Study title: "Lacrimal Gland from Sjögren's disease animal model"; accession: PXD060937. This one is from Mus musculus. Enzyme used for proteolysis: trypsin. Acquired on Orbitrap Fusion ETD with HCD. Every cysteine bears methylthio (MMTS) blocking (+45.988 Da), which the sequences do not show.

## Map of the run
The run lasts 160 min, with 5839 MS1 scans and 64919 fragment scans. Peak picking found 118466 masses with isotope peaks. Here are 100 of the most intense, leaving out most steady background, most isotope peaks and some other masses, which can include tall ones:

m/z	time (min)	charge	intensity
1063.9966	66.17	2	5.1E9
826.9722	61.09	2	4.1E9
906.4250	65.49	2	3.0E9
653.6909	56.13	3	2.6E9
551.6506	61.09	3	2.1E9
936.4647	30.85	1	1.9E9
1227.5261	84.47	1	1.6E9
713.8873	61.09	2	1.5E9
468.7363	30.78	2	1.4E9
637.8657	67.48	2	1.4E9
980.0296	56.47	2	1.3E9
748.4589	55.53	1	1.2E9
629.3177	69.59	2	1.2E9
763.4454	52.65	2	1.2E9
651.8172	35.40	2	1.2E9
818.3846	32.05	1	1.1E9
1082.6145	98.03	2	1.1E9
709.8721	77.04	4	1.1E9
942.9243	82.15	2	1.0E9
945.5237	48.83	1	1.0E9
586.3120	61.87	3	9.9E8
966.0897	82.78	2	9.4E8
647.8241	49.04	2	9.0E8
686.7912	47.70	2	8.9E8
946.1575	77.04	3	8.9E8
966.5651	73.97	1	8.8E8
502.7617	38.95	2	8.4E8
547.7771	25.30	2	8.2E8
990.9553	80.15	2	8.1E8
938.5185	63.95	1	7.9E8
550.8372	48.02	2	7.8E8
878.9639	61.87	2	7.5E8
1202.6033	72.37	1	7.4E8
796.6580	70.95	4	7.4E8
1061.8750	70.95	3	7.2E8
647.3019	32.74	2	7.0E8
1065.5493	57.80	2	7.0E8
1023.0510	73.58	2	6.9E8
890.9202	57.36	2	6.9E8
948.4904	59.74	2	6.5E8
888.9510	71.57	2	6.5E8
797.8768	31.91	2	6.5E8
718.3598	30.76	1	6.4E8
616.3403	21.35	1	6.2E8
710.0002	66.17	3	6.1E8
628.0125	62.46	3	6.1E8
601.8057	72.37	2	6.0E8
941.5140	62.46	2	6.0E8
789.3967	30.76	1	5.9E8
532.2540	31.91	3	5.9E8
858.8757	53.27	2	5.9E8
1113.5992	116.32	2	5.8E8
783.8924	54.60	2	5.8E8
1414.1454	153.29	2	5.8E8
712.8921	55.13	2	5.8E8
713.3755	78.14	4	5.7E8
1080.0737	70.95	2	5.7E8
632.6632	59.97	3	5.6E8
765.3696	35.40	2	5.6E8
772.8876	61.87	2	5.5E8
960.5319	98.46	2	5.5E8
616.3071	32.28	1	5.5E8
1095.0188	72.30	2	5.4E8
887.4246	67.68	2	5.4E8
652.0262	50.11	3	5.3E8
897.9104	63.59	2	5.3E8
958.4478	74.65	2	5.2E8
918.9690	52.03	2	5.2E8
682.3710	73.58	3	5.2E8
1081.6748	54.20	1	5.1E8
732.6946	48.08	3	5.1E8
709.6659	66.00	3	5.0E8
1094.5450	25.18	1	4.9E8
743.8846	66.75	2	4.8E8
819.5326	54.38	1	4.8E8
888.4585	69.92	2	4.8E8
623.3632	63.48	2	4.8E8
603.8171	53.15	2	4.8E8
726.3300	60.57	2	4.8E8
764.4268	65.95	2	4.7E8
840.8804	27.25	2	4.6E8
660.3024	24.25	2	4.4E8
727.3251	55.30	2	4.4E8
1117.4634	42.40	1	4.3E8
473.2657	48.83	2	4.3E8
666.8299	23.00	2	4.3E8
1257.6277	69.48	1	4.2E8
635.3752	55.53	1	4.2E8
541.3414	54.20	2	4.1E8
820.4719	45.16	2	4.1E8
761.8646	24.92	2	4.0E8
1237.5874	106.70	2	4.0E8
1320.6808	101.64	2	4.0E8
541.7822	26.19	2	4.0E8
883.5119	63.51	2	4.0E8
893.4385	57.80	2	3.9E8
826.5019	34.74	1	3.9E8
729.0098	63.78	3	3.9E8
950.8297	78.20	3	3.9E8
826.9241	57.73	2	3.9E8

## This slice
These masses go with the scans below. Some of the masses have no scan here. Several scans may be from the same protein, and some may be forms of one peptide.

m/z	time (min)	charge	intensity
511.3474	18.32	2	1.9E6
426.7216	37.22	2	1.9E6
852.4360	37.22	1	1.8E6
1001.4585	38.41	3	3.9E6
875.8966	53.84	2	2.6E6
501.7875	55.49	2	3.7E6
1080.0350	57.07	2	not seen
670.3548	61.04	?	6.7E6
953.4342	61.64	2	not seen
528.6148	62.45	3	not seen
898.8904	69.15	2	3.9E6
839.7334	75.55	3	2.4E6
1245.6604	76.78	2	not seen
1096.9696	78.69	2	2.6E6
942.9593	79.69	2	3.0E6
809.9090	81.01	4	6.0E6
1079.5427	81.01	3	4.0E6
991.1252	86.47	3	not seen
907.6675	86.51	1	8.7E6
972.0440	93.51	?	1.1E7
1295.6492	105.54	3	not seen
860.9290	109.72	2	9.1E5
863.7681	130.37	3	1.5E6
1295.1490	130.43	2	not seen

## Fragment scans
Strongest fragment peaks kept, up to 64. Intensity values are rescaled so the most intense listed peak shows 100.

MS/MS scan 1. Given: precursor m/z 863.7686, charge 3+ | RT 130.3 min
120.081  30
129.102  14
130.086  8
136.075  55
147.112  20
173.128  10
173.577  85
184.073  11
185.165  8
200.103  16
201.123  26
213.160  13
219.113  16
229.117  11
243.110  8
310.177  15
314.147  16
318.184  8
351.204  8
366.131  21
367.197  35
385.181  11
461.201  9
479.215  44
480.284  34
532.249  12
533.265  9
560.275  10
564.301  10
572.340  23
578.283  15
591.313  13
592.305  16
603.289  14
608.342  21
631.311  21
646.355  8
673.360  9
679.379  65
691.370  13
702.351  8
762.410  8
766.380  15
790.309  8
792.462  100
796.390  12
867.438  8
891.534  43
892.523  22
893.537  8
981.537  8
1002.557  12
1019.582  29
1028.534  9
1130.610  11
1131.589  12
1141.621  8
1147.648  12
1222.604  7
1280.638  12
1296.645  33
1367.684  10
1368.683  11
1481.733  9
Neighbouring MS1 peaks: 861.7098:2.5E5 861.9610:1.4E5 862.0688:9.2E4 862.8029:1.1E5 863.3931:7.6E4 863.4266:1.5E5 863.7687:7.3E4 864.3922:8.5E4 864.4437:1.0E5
Identified fragments: {"y(1)": 147.112, "y(2)": 310.177, "y(3)": 367.197, "y(4)": 480.284, "y(5)": 608.342, "y(6)": 679.379, "y(7)": 792.462, "y(8)": 891.534, "y(9)": 1019.582, "y(10)": 1147.648, "y(11)": 1296.645, "y(12)": 1367.684, "y(13)": 1481.733, "b(2)": 201.123, "b(4)": 479.215, "b(5)": 592.305, "b(6)": 691.370, "b(7)": 762.410, "b(11)": 1222.604, "y(1)-H2O": 129.102, "y(1)-NH3": 130.086, "y(5)-NH3": 591.313, "y(9)-NH3": 1002.557, "y(10)-NH3": 1130.610, "b(4)-H2O": 461.201, "b(6)-H2O": 673.360, "a(2)": 173.128, "a(5)": 564.301, "internal IV-CO": 185.165, "internal AQ": 200.103, "internal IV": 213.160, "internal AF": 219.113, "internal DI": 229.117, "internal QN": 243.110, "internal AQN": 314.147, "internal VAF": 318.184, "internal SYD": 366.131, "internal AQNA": 385.181, "immonium F": 120.081, "immonium Y": 136.075, "y(12)+i": 1368.683}
Rank 1: LSYDIVAFAQNACQQVLAQLGYK
Reliability: very high, 99%
From: Carbohydrate sulfotransferase 1 (Chst1, Q9EQC0)

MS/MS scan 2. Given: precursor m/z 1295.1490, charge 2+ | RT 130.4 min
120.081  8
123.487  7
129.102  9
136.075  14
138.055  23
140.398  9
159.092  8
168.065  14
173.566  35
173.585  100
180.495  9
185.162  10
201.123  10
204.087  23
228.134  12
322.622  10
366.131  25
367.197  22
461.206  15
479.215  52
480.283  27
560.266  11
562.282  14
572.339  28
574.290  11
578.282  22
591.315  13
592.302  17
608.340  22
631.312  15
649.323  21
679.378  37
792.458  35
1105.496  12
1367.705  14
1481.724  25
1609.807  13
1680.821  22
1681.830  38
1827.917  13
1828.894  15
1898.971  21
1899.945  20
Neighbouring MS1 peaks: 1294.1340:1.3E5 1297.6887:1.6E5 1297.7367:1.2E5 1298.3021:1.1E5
The same neutral mass as scan 1, at another charge and at about the same time. Recurring here: that scan's b(4), b(5), y(3), y(4), y(5), y(6), y(7) and y(13).
Identified fragments: {"y(3)": 367.197, "y(4)": 480.283, "y(5)": 608.340, "y(6)": 679.378, "y(7)": 792.458, "y(13)": 1481.724, "y(14)": 1609.807, "y(15)": 1680.821, "y(16)": 1827.917, "b(2)": 201.123, "b(4)": 479.215, "b(5)": 592.302, "y(1)-H2O": 129.102, "y(5)-NH3": 591.315, "b(4)-H2O": 461.206, "b(5)-H2O": 574.290, "internal QV": 228.134, "internal SYD": 366.131, "immonium F": 120.081, "immonium Y": 136.075, "y(15)+i": 1681.830}
Rank 1: LSYDIVAFAQNACQQVLAQLGYK
Reliability: very high, 99%
From: Carbohydrate sulfotransferase 1 (Chst1, Q9EQC0)

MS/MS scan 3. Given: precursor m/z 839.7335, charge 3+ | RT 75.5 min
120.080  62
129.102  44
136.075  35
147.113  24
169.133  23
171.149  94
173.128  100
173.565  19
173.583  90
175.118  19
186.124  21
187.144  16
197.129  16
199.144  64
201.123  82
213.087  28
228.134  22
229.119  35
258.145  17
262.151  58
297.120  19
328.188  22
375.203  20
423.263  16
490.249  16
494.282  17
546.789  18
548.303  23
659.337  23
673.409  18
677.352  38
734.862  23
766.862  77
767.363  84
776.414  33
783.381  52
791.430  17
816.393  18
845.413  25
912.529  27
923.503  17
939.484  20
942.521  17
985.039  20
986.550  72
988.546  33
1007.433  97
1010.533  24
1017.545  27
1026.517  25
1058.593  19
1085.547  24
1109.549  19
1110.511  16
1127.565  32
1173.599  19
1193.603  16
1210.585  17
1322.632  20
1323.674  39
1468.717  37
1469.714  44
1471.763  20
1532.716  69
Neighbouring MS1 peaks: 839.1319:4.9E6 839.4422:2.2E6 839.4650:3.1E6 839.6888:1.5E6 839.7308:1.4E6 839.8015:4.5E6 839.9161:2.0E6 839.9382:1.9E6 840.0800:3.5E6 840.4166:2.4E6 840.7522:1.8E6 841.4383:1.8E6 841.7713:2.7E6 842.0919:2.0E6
Identified fragments: {"y(1)": 147.113, "y(5)": 548.303, "y(6)": 677.352, "y(7)": 776.414, "y(8)": 939.484, "y(9)": 1026.517, "y(10)": 1127.565, "y(12)": 1323.674, "b(2)": 201.123, "y(1)-H2O": 129.102, "y(2)-NH3": 258.145, "y(6)-H2O": 659.337, "y(10)-H2O": 1109.549, "y(10)-NH3": 1110.511, "a(2)": 173.128, "immonium F": 120.080, "immonium Y": 136.075}
Rank 1: SICPDDEKIFPVTSYVETATQK
Reliability: high, 90%
From: Prolactin-induced protein (Sval2, Q99N75)

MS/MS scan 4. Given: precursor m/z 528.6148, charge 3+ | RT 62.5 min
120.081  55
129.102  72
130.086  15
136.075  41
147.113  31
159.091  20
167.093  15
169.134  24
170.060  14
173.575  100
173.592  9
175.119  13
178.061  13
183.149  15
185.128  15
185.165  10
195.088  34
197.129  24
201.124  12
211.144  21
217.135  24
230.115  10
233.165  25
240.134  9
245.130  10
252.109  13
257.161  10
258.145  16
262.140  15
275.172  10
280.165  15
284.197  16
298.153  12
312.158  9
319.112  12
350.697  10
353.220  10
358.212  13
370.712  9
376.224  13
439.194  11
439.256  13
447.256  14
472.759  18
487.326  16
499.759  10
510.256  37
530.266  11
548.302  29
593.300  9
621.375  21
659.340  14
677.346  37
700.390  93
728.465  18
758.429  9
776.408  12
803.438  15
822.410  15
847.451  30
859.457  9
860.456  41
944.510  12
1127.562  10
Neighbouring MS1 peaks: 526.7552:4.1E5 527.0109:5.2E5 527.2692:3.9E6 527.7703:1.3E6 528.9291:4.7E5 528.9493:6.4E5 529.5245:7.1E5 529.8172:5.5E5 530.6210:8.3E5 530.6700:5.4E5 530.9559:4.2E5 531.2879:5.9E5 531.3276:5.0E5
Compared with scan 3, the neutral mass is about 933.36 Da lighter. Shared peaks include scan 3's y(1), y(5), y(6), y(7) and y(10).
Identified fragments: {"y(1)": 147.113, "y(2)": 275.172, "y(3)": 376.224, "y(4)": 447.256, "y(5)": 548.302, "y(6)": 677.346, "y(7)": 776.408, "y(10)": 1127.562, "b(3)": 358.212, "y(1)-H2O": 129.102, "y(1)-NH3": 130.086, "y(2)-H2O": 257.161, "y(2)-NH3": 258.145, "y(6)-H2O": 659.340, "a(2)": 233.165, "immonium F": 120.081, "immonium Y": 136.075}
Rank 1: IFPVTSYVETATQK
Reliability: very high, 98%
From: Prolactin-induced protein (Sval2, Q99N75)

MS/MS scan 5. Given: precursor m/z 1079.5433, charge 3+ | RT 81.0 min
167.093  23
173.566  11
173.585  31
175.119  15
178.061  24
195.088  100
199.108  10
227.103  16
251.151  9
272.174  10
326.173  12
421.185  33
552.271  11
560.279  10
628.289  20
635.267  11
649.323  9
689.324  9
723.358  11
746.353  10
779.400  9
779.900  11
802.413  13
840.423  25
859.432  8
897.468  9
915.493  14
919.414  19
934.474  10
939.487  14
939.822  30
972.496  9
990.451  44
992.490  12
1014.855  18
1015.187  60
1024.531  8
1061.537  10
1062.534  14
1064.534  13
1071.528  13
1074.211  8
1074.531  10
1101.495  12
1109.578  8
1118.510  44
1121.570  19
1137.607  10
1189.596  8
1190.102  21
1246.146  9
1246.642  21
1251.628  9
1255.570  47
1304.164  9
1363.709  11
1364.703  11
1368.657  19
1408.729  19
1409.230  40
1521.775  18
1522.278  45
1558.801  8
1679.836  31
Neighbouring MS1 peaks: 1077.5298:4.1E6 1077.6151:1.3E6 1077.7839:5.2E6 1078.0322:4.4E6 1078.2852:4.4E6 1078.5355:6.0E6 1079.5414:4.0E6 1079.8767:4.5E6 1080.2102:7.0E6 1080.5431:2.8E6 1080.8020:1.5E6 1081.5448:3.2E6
Identified fragments: {"y(1)": 175.119, "y(4)": 560.279, "y(5)": 689.324, "y(7)": 919.414, "y(8)": 990.451, "y(9)": 1118.510, "y(10)": 1255.570, "y(10)^2": 628.289, "y(11)": 1368.657, "y(14)": 1679.836, "y(14)^2": 840.423, "y(18)^2": 1064.534, "y(20)^2": 1189.596, "y(21)^2": 1246.146, "y(24)^2": 1408.729, "y(26)^2": 1521.775, "y(26)^3": 1014.855, "b(2)": 195.088, "b(4)": 421.185, "b(7)": 746.353, "b(8)": 859.432, "b(10)": 1109.578, "b(12)^2": 649.323, "b(14)^2": 779.400, "a(2)": 167.093, "internal PT": 199.108, "internal PE": 227.103, "internal LH": 251.151, "internal PLD": 326.173, "internal PEPLD": 552.271, "b(14)^2+i": 779.900, "y(26)^3+i": 1015.187, "y(20)^2+i": 1190.102, "y(21)^2+i": 1246.642, "y(24)^2+i": 1409.230, "y(26)^2+i": 1522.278}
Rank 1: GHPEPLDLHLGMFLPTLLHQATEEQQER
Reliability: very high, 99%
From: Acyl-coenzyme A oxidase (Q8C168)

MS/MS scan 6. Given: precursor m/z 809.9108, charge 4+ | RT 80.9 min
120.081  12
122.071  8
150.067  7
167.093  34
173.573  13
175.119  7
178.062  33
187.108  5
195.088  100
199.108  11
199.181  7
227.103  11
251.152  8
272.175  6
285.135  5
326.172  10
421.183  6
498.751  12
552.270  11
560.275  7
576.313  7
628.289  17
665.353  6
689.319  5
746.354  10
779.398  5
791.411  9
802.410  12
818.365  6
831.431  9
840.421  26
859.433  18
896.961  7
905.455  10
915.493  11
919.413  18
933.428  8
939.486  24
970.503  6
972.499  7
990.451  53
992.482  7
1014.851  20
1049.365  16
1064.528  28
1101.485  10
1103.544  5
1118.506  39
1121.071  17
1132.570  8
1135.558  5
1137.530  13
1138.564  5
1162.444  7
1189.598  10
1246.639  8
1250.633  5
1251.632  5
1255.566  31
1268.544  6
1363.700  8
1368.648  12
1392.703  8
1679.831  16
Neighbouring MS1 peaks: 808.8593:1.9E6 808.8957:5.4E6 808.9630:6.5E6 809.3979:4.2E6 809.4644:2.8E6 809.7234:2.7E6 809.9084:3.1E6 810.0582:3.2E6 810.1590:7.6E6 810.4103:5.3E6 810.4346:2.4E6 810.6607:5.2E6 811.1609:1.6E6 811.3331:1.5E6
Same neutral mass as scan 5, at another charge and at about the same time. Shared peaks include scan 5's y(10), y(10)^2, y(11), y(14), y(14)^2, y(18)^2, y(20)^2 and y(26)^3.
Identified fragments: {"y(1)": 175.119, "y(4)": 560.275, "y(5)": 689.319, "y(6)": 818.365, "y(7)": 919.413, "y(8)": 990.451, "y(9)": 1118.506, "y(10)": 1255.566, "y(10)^2": 628.289, "y(11)": 1368.648, "y(14)": 1679.831, "y(14)^2": 840.421, "y(15)^2": 896.961, "y(16)^2": 970.503, "y(18)^2": 1064.528, "y(19)^2": 1121.071, "y(20)^2": 1189.598, "y(24)^3": 939.486, "y(26)^3": 1014.851, "b(2)": 195.088, "b(4)": 421.183, "b(7)": 746.354, "b(8)": 859.433, "b(9)^2": 498.751, "b(14)^2": 779.398, "y(9)-NH3": 1101.485, "a(2)": 167.093, "a(8)": 831.431, "internal PT": 199.108, "internal PE": 227.103, "internal LH": 251.152, "internal PLD": 326.172, "internal PEPLD": 552.270, "internal PLDLH": 576.313, "internal PEPLDL": 665.353, "immonium F": 120.081}
Rank 1: GHPEPLDLHLGMFLPTLLHQATEEQQER
Reliability: very high, 99%
From: Acyl-coenzyme A oxidase (Q8C168)

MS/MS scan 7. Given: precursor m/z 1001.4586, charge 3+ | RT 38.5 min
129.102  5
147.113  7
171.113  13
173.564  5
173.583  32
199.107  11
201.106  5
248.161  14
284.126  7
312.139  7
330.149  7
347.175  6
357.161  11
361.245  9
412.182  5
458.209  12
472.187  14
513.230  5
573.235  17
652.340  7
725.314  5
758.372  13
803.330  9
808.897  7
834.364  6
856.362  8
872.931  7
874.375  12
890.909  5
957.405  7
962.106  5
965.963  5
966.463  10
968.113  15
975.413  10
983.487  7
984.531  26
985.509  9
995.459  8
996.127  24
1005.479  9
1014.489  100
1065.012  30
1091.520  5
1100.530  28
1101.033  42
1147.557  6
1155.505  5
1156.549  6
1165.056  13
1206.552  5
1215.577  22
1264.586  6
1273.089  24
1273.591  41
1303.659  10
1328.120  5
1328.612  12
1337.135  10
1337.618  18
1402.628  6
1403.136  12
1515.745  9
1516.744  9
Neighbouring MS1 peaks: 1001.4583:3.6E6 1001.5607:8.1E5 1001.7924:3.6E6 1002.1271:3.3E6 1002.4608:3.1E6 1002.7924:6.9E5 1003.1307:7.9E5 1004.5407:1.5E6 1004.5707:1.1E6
Identified fragments: {"y(1)": 147.113, "y(2)": 248.161, "y(3)": 361.245, "y(12)": 1147.557, "y(13)": 1303.659, "y(13)^2": 652.340, "y(15)": 1515.745, "y(15)^2": 758.372, "y(16)^2": 808.897, "y(17)^2": 872.931, "y(19)^2": 965.963, "y(20)^2": 1014.489, "y(21)^2": 1065.012, "y(22)^2": 1100.530, "y(23)^2": 1165.056, "y(24)^2": 1215.577, "y(25)^2": 1273.089, "y(26)^2": 1337.135, "y(27)^2": 1402.628, "b(2)": 199.107, "b(3)": 330.149, "b(4)": 458.209, "b(5)": 573.235, "b(7)": 803.330, "b(8)": 874.375, "b(9)": 975.413, "y(1)-H2O": 129.102, "y(20)-H2O^2": 1005.479, "y(22)-H2O^2": 1091.520, "y(23)-NH3^2": 1156.549, "y(25)-NH3^2": 1264.586, "y(26)-H2O^2": 1328.120, "y(26)-NH3^2": 1328.612, "b(3)-H2O": 312.139, "b(8)-H2O": 856.362, "b(9)-H2O": 957.405, "a(2)": 171.113, "precursor-H2O^3": 995.459, "internal PGE": 284.126, "internal PMQ": 357.161, "internal PGEQ": 412.182, "internal PMQD": 472.187, "internal PGEQT": 513.230, "y(19)^2+i": 966.463, "y(22)^2+i": 1101.033, "y(25)^2+i": 1273.591, "y(27)^2+i": 1403.136, "y(15)+i": 1516.744}
Rank 1: TPMQDTEATPGEQTPDRPQSGSGGSELTK
Reliability: very high, 99%
From: Class A basic helix-loop-helix protein 15 (Bhlha15, Q9QYC3)

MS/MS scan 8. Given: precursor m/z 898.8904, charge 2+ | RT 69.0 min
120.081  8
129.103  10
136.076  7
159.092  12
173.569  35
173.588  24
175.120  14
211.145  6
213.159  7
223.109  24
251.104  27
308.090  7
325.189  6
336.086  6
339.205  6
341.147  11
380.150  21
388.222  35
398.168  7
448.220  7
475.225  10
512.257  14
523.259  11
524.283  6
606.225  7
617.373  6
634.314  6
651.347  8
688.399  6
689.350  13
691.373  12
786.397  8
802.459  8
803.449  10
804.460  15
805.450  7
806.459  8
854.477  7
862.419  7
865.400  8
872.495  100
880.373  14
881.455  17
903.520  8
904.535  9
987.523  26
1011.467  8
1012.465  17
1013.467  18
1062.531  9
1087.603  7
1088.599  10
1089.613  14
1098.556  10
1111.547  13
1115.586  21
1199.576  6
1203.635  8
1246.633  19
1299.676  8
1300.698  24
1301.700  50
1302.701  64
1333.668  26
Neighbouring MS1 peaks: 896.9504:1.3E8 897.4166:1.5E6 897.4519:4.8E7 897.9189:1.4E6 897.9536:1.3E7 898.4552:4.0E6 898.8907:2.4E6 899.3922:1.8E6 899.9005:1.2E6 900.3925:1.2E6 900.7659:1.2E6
Identified fragments: {"y(1)": 175.120, "y(5)": 617.373, "y(6)": 688.399, "y(7)^2": 388.222, "y(8)": 872.495, "y(9)": 987.523, "y(10)": 1115.586, "y(11)": 1246.633, "y(12)": 1333.668, "b(2)": 336.086, "y(8)-H2O": 854.477, "y(10)-NH3": 1098.556, "a(2)": 308.090, "internal QDP": 341.147, "immonium W": 159.092}
Rank 1: WCQSMQDPSASLLER
Reliability: very high, 99%
From: Peroxisomal carnitine O-octanoyltransferase (Crot, Q9DC50)

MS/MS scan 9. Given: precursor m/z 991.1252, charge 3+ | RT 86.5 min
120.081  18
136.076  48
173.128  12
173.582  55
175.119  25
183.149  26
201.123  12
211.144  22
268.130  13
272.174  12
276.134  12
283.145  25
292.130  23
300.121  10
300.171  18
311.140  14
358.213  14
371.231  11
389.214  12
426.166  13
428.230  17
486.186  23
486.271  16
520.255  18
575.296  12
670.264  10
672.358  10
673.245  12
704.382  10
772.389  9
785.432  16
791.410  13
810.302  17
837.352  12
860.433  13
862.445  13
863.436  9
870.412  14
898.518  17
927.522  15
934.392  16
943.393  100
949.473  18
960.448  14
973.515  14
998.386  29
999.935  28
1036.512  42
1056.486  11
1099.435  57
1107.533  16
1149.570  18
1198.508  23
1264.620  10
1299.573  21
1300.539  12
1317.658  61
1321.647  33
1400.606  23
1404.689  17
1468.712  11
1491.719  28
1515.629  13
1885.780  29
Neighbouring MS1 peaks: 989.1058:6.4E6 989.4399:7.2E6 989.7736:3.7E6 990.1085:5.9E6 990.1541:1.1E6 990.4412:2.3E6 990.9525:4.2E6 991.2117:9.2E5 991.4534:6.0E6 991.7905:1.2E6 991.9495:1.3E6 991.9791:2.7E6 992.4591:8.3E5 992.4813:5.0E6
Identified fragments: {"y(1)": 175.119, "y(5)": 673.245, "y(6)": 810.302, "y(8)": 998.386, "y(9)": 1099.435, "y(10)": 1198.508, "y(12)": 1400.606, "y(13)": 1515.629, "y(15)^2": 837.352, "y(17)": 1885.780, "y(17)^2": 943.393, "y(18)^2": 999.935, "y(19)^2": 1056.486, "b(7)": 860.433, "b(8)": 973.515, "y(17)-H2O^2": 934.392, "b(3)-H2O": 268.130, "internal PDS": 300.121, "internal PIF": 358.213, "internal QWL": 428.230, "internal PDSAD": 486.186, "internal PIFQ": 486.271, "internal PIFQW": 672.358, "immonium F": 120.081, "immonium Y": 136.076}
Rank 1: TSPIFQWLIPDSADTTVTSTHCAYDR
Reliability: high, 90%
From: Deoxyribonuclease-1 (Dnase1, P49183)

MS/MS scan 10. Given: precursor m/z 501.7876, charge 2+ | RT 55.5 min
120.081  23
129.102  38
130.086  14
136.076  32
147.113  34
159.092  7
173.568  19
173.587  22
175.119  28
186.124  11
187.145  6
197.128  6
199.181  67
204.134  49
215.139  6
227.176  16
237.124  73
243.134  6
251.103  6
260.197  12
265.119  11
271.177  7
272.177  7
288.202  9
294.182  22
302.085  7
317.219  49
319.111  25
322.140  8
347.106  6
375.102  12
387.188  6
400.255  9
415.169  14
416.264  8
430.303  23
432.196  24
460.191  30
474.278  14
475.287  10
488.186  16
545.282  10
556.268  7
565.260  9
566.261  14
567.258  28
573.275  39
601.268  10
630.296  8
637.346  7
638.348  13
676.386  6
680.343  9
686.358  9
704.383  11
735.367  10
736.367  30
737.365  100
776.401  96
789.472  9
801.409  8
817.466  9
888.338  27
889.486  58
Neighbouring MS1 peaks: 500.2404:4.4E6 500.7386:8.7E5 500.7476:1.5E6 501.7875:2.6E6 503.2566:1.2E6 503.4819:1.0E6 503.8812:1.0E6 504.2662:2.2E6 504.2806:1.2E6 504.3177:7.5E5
Identified fragments: none made
Rank 1: unknown

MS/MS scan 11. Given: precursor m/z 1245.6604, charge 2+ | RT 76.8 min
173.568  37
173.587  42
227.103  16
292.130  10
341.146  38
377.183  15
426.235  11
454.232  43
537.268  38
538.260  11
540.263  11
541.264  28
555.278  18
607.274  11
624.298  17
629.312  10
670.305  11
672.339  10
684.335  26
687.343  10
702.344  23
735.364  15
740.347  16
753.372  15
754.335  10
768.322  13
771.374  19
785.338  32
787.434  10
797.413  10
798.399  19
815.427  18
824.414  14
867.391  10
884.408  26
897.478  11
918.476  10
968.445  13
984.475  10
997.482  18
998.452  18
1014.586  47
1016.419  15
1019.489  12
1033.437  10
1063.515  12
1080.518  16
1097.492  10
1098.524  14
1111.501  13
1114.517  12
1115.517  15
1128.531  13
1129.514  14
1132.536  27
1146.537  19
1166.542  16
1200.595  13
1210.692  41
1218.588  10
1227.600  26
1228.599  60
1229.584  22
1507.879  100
Identified fragments: {"y(9)": 1014.586, "y(14)": 1507.879, "b(3)": 377.183}
Rank 1: TFQYQDSLPSLPVPALEESLKK
Reliability: low, 60%
Other contenders: anything else - low, 40%
From: Peroxisomal carnitine O-octanoyltransferase (Crot, Q9DC50), if the peptide is right

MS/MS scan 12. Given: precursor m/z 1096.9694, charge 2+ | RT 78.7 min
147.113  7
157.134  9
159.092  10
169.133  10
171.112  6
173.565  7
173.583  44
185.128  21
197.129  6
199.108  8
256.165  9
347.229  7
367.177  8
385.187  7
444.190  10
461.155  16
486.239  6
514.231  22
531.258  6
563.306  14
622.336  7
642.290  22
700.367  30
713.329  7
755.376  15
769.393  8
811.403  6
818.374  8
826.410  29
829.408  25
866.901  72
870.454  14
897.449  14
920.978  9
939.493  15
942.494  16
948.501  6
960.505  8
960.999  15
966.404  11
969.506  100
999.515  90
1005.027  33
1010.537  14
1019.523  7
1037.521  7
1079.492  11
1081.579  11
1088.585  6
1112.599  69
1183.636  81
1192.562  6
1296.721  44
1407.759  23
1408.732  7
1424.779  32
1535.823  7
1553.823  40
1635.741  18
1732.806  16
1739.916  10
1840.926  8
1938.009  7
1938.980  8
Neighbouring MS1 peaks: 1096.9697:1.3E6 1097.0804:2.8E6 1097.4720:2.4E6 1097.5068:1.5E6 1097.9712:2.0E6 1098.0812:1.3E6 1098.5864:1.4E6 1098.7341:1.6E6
Identified fragments: {"y(8)": 966.404, "y(9)": 1079.492, "y(15)": 1635.741, "y(15)^2": 818.374, "y(16)": 1732.806, "y(16)^2": 866.901, "b(2)": 197.129, "b(4)": 461.155, "a(2)": 169.133}
Rank 1: PVCDPPGSSDLILEEGDCVR
Reliability: high, 85%
Other contenders: anything else - very low, 15%
From: Carbohydrate sulfotransferase 1 (Chst1, Q9EQC0)

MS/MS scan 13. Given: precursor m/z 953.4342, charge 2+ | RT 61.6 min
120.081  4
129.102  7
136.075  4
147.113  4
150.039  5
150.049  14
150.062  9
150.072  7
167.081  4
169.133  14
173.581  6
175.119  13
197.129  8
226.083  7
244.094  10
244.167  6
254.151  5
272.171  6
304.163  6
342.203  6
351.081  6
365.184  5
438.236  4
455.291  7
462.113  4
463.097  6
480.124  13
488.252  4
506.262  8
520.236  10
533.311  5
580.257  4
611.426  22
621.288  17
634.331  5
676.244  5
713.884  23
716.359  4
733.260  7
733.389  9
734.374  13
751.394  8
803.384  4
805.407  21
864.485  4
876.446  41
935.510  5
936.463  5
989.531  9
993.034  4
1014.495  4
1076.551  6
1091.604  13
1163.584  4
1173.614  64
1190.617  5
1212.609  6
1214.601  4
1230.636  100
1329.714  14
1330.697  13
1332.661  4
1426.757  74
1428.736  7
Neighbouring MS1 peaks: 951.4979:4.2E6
Identified fragments: {"y(1)": 175.119, "y(2)": 304.163, "y(4)": 520.236, "y(5)": 621.288, "y(6)": 734.374, "y(7)": 805.407, "y(8)": 876.446, "y(9)": 989.531, "y(10)": 1076.551, "y(11)": 1173.614, "y(12)": 1230.636, "y(13)": 1329.714, "y(14)": 1426.757, "y(14)^2": 713.884, "b(3)": 351.081, "b(4)": 480.124, "b(6)": 676.244, "b(7)": 733.260, "y(6)-H2O": 716.359, "b(4)-H2O": 462.113, "b(4)-NH3": 463.097, "internal PV-CO": 169.133, "internal PV": 197.129, "internal NE-H2O": 226.083, "internal NE": 244.094, "internal PVG": 254.151, "internal PVGPS": 438.236}
Rank 1: CSNEPVGPSIAALTSEER
Reliability: very high, 99%
From: Peroxisomal carnitine O-octanoyltransferase (Crot, Q9DC50)

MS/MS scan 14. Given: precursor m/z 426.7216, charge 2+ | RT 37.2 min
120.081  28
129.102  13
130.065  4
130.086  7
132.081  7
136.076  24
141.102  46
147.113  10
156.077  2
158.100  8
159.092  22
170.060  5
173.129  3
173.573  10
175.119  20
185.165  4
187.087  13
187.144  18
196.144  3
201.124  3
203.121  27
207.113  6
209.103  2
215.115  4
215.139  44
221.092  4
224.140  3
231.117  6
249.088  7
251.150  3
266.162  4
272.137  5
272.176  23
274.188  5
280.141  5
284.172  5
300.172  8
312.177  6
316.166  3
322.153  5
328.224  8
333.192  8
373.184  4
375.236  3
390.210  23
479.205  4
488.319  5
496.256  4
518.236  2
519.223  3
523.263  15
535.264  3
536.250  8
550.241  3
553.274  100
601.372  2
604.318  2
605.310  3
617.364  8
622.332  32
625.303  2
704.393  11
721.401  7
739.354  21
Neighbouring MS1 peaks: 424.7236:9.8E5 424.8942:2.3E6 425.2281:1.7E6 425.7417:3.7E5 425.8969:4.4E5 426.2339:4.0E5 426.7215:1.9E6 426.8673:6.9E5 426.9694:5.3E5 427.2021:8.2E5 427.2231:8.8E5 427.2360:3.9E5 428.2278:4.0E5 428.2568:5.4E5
Identified fragments: {"y(1)": 175.119, "y(3)": 333.192, "y(4)": 390.210, "y(5)": 553.274, "y(6)": 739.354, "b(2)": 300.172, "y(2)-NH3": 215.115, "y(3)-NH3": 316.166, "y(4)-NH3": 373.184, "y(5)-H2O": 535.264, "y(5)-NH3": 536.250, "a(2)": 272.176, "immonium Y": 136.076, "immonium W": 159.092}
Rank 1: LWYGTGR
Reliability: very high, 98%
From: Carbohydrate sulfotransferase 1 (Chst1, Q9EQC0)

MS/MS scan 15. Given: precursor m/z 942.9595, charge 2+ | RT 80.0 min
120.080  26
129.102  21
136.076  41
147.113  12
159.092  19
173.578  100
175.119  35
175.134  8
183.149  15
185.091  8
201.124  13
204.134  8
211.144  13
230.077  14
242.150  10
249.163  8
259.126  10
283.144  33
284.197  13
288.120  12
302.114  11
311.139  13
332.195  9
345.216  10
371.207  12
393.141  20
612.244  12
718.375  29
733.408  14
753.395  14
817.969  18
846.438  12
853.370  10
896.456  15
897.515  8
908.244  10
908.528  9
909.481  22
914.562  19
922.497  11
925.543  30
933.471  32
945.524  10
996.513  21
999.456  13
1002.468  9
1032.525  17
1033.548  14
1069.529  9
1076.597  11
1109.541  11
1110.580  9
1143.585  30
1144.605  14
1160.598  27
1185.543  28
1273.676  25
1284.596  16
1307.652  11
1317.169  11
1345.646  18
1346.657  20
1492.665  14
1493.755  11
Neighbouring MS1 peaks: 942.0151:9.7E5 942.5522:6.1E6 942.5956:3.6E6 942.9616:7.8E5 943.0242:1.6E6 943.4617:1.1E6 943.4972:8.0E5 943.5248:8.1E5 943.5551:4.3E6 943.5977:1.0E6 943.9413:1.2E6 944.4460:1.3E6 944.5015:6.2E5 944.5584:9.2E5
Identified fragments: {"y(1)": 147.113, "y(2)": 204.134, "y(3)": 332.195, "y(8)": 846.438, "y(9)": 933.471, "y(10)": 1032.525, "y(11)": 1160.598, "y(12)": 1273.676, "b(2)": 311.139, "b(4)": 612.244, "y(1)-H2O": 129.102, "y(11)-NH3": 1143.585, "a(2)": 283.144, "immonium F": 120.080, "immonium Y": 136.076, "immonium W": 159.092}
Rank 1: YFWDIQVSDNTALQGK
Reliability: very high, 99%
From: Prolactin-induced protein (Sval2, Q99N75)

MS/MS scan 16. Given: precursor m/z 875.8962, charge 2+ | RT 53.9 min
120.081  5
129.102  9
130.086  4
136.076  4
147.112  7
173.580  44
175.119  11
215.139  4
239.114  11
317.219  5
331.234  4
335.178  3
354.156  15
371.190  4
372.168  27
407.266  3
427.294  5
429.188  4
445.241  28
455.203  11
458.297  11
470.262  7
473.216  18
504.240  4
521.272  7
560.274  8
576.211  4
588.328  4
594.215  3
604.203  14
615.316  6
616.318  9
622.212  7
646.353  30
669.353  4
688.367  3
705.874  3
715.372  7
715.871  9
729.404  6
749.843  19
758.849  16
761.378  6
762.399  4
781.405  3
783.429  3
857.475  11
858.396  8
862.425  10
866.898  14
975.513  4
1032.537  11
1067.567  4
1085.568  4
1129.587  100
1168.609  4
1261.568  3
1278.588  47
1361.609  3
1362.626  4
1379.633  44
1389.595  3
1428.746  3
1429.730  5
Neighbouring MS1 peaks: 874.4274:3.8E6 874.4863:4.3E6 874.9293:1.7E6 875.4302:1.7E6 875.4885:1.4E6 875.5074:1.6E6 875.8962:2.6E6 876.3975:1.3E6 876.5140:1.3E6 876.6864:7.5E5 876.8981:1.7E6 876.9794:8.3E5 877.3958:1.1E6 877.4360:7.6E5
Identified fragments: {"y(1)": 175.119, "y(6)": 646.353, "y(7)": 761.378, "y(8)": 862.425, "y(9)": 975.513, "y(10)": 1032.537, "y(11)": 1129.587, "y(12)": 1278.588, "y(13)": 1379.633, "y(14)^2": 758.849, "b(3)": 372.168, "b(4)": 473.216, "b(5)": 622.212, "y(12)-NH3": 1261.568, "y(13)-H2O": 1361.609, "y(14)-H2O^2": 749.843, "b(3)-H2O": 354.156, "b(4)-H2O": 455.203, "b(5)-H2O": 604.203, "a(5)": 594.215, "precursor-H2O^2": 866.898, "internal LT": 215.139, "internal HT": 239.114, "internal GLAE": 371.190, "immonium F": 120.081}
Rank 1: SFHTCPGLTDTGLAER
Reliability: very high, 99%
From: Carbohydrate sulfotransferase 1 (Chst1, Q9EQC0)

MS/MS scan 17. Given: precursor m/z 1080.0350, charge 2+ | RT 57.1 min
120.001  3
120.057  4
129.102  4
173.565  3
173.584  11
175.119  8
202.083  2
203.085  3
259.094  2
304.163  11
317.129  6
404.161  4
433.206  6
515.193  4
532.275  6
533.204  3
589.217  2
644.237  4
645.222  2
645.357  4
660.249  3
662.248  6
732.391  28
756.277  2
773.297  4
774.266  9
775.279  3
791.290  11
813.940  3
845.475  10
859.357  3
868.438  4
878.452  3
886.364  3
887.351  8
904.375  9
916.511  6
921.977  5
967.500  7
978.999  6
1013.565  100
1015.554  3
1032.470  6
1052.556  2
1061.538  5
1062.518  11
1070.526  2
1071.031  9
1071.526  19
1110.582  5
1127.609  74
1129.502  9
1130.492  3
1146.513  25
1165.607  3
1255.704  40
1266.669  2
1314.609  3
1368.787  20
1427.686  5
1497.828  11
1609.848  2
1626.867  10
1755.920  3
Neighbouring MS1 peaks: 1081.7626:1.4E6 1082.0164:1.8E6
Identified fragments: {"y(1)": 175.119, "y(2)": 304.163, "y(3)": 433.206, "y(4)": 532.275, "y(5)": 645.357, "y(6)": 732.391, "y(7)": 845.475, "y(8)": 916.511, "y(9)": 1013.565, "y(10)": 1127.609, "y(11)": 1255.704, "y(12)": 1368.787, "y(13)": 1497.828, "y(14)": 1626.867, "y(14)^2": 813.940, "y(15)": 1755.920, "y(16)^2": 921.977, "y(17)^2": 978.999, "b(2)": 203.085, "b(3)": 317.129, "b(4)": 404.161, "b(5)": 533.204, "b(6)": 662.248, "b(7)": 791.290, "b(8)": 904.375, "b(9)": 1032.470, "b(10)": 1146.513, "b(12)": 1314.609, "b(13)": 1427.686, "y(10)-NH3": 1110.582, "y(14)-NH3": 1609.848, "b(5)-H2O": 515.193, "b(6)-H2O": 644.237, "b(6)-NH3": 645.222, "b(7)-NH3": 774.266, "b(8)-H2O": 886.364, "b(8)-NH3": 887.351, "precursor-H2O^2": 1071.031, "precursor-NH3^2": 1071.526, "internal NS": 202.083, "internal EE": 259.094}
Rank 1: MANSEEELKNPAISLVEER
Reliability: very high, 99%
From: Carbohydrate sulfotransferase 1 (Chst1, Q9EQC0)

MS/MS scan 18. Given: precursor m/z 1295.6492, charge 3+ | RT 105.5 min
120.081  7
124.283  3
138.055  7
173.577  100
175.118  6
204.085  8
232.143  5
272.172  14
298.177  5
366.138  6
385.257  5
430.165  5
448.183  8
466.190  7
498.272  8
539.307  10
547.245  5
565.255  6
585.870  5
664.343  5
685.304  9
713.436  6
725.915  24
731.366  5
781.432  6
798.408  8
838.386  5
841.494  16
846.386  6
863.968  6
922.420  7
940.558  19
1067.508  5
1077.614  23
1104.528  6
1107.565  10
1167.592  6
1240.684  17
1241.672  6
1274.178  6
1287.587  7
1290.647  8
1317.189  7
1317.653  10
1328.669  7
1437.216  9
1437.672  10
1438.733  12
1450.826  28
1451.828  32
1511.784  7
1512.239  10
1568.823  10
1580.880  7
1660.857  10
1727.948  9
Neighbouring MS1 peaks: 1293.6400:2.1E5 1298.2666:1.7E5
Identified fragments: {"y(1)": 175.118, "y(2)": 272.172, "y(3)": 385.257, "y(6)": 713.436, "y(7)": 841.494, "y(8)": 940.558, "y(9)": 1077.614, "y(9)^2": 539.307, "y(10)": 1240.684, "y(12)": 1450.826, "y(12)^2": 725.915, "y(14)^2": 863.968, "b(5)": 466.190, "b(6)": 565.255, "y(13)-H2O^2": 781.432, "b(5)-H2O": 448.183, "b(6)-H2O": 547.245, "b(9)-NH3": 846.386, "immonium F": 120.081, "y(12)+i": 1451.828}
Rank 1: SGSSFVGQLFNQHMDVFYLFEPLYHVQNTLIPR at M+1
Reliability: high, 85%
Other contenders: anything else - very low, 15%
From: Carbohydrate sulfotransferase 1 (Chst1, Q9EQC0)

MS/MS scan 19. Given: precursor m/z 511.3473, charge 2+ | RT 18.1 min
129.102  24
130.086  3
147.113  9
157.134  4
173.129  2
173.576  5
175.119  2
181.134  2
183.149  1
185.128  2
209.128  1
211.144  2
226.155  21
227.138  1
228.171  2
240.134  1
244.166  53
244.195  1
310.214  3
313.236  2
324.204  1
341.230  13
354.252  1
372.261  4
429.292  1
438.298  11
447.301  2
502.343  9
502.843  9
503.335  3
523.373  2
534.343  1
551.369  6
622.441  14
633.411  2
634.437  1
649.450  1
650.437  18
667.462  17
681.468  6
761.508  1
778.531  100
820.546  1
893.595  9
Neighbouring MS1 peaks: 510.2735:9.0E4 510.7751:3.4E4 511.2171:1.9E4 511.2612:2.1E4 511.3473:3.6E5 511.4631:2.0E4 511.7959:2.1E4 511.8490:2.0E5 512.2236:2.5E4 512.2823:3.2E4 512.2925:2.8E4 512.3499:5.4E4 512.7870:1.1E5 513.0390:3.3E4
Identified fragments: none made
Rank 1: no peptide assigned

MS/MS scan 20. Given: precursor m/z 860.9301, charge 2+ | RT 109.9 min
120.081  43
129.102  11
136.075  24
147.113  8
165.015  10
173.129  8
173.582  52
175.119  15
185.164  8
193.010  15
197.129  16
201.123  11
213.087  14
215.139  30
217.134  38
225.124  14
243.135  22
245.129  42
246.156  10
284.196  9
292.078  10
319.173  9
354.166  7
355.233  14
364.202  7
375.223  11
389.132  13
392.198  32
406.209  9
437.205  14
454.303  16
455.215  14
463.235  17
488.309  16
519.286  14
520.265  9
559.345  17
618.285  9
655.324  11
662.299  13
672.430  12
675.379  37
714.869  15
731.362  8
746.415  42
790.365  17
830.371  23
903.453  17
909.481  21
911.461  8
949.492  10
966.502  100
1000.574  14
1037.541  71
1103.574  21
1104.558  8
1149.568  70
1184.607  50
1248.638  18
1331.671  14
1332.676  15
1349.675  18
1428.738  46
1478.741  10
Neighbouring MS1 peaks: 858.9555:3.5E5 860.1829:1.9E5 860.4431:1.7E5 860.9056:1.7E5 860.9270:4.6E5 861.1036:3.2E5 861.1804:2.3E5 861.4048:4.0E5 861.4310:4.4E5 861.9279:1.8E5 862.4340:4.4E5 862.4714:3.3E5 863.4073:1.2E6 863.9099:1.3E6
Identified fragments: {"y(1)": 147.113, "y(3)": 375.223, "y(4)": 488.309, "y(5)": 559.345, "y(6)": 672.430, "y(9)": 1000.574, "y(10)": 1149.568, "y(11)": 1248.638, "y(12)": 1349.675, "y(13)": 1478.741, "b(2)": 243.135, "y(1)-H2O": 129.102, "y(12)-H2O": 1331.671, "y(12)-NH3": 1332.676, "y(13)-NH3^2": 731.362, "b(2)-H2O": 225.124, "b(3)-H2O": 354.166, "b(4)-H2O": 455.215, "a(2)": 215.139, "internal VLA": 284.196}
Rank 1: ELETVCNDVLALLDK
Reliability: very high, 99%
From: 14-3-3 protein eta (Ywhah, P68510)

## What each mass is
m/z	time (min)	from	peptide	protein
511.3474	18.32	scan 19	not assigned	-
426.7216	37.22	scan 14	LWYGTGR	Chst1
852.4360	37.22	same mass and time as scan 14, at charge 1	LWYGTGR	Chst1
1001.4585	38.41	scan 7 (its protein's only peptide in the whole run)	TPMQDTEATPGEQTPDRPQSGSGGSELTK	Bhlha15 (rests on one peptide)
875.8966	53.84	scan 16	SFHTCPGLTDTGLAER	Chst1
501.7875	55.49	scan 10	not assigned	-
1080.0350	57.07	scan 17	MANSEEELKNPAISLVEER	Chst1
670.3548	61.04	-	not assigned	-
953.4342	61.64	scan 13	CSNEPVGPSIAALTSEER	Crot
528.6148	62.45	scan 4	IFPVTSYVETATQK	Sval2
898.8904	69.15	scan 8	WCQSMQDPSASLLER	Crot
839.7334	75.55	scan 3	SICPDDEKIFPVTSYVETATQK	Sval2
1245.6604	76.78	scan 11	TFQYQDSLPSLPVPALEESLKK (uncertain)	Crot, if the peptide is right
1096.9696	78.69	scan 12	PVCDPPGSSDLILEEGDCVR	Chst1
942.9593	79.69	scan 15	YFWDIQVSDNTALQGK	Sval2
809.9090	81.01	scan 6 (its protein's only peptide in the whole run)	GHPEPLDLHLGMFLPTLLHQATEEQQER	Acyl-coenzyme A oxidase (Q8C168) (rests on one peptide)
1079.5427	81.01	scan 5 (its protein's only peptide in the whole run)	GHPEPLDLHLGMFLPTLLHQATEEQQER	Acyl-coenzyme A oxidase (Q8C168) (rests on one peptide)
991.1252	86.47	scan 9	TSPIFQWLIPDSADTTVTSTHCAYDR	Dnase1
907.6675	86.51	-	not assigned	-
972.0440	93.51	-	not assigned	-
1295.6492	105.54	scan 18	SGSSFVGQLFNQHMDVFYLFEPLYHVQNTLIPR at M+1	Chst1
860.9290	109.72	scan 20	ELETVCNDVLALLDK	Ywhah
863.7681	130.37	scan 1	LSYDIVAFAQNACQQVLAQLGYK	Chst1
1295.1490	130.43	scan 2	LSYDIVAFAQNACQQVLAQLGYK	Chst1

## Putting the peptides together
- Scans 1, 2, 12, 14, 16, 17 and 18: 6 peptides of Carbohydrate sulfotransferase 1 (Chst1, Q9EQC0). These scans cover residues 30-45, 71-103, 164-183, 256-262 and 364-405 of its 411 residues.
- Scans 3, 4 and 15: 3 peptides of Prolactin-induced protein (Sval2, Q99N75). These scans cover residues 96-111 and 119-140 of its 144 residues.
- Scans 8 and 13: 2 peptides of Peroxisomal carnitine O-octanoyltransferase (Crot, Q9DC50). These scans cover residues 228-245 and 465-479 of its 612 residues. Scan 11 may belong here too.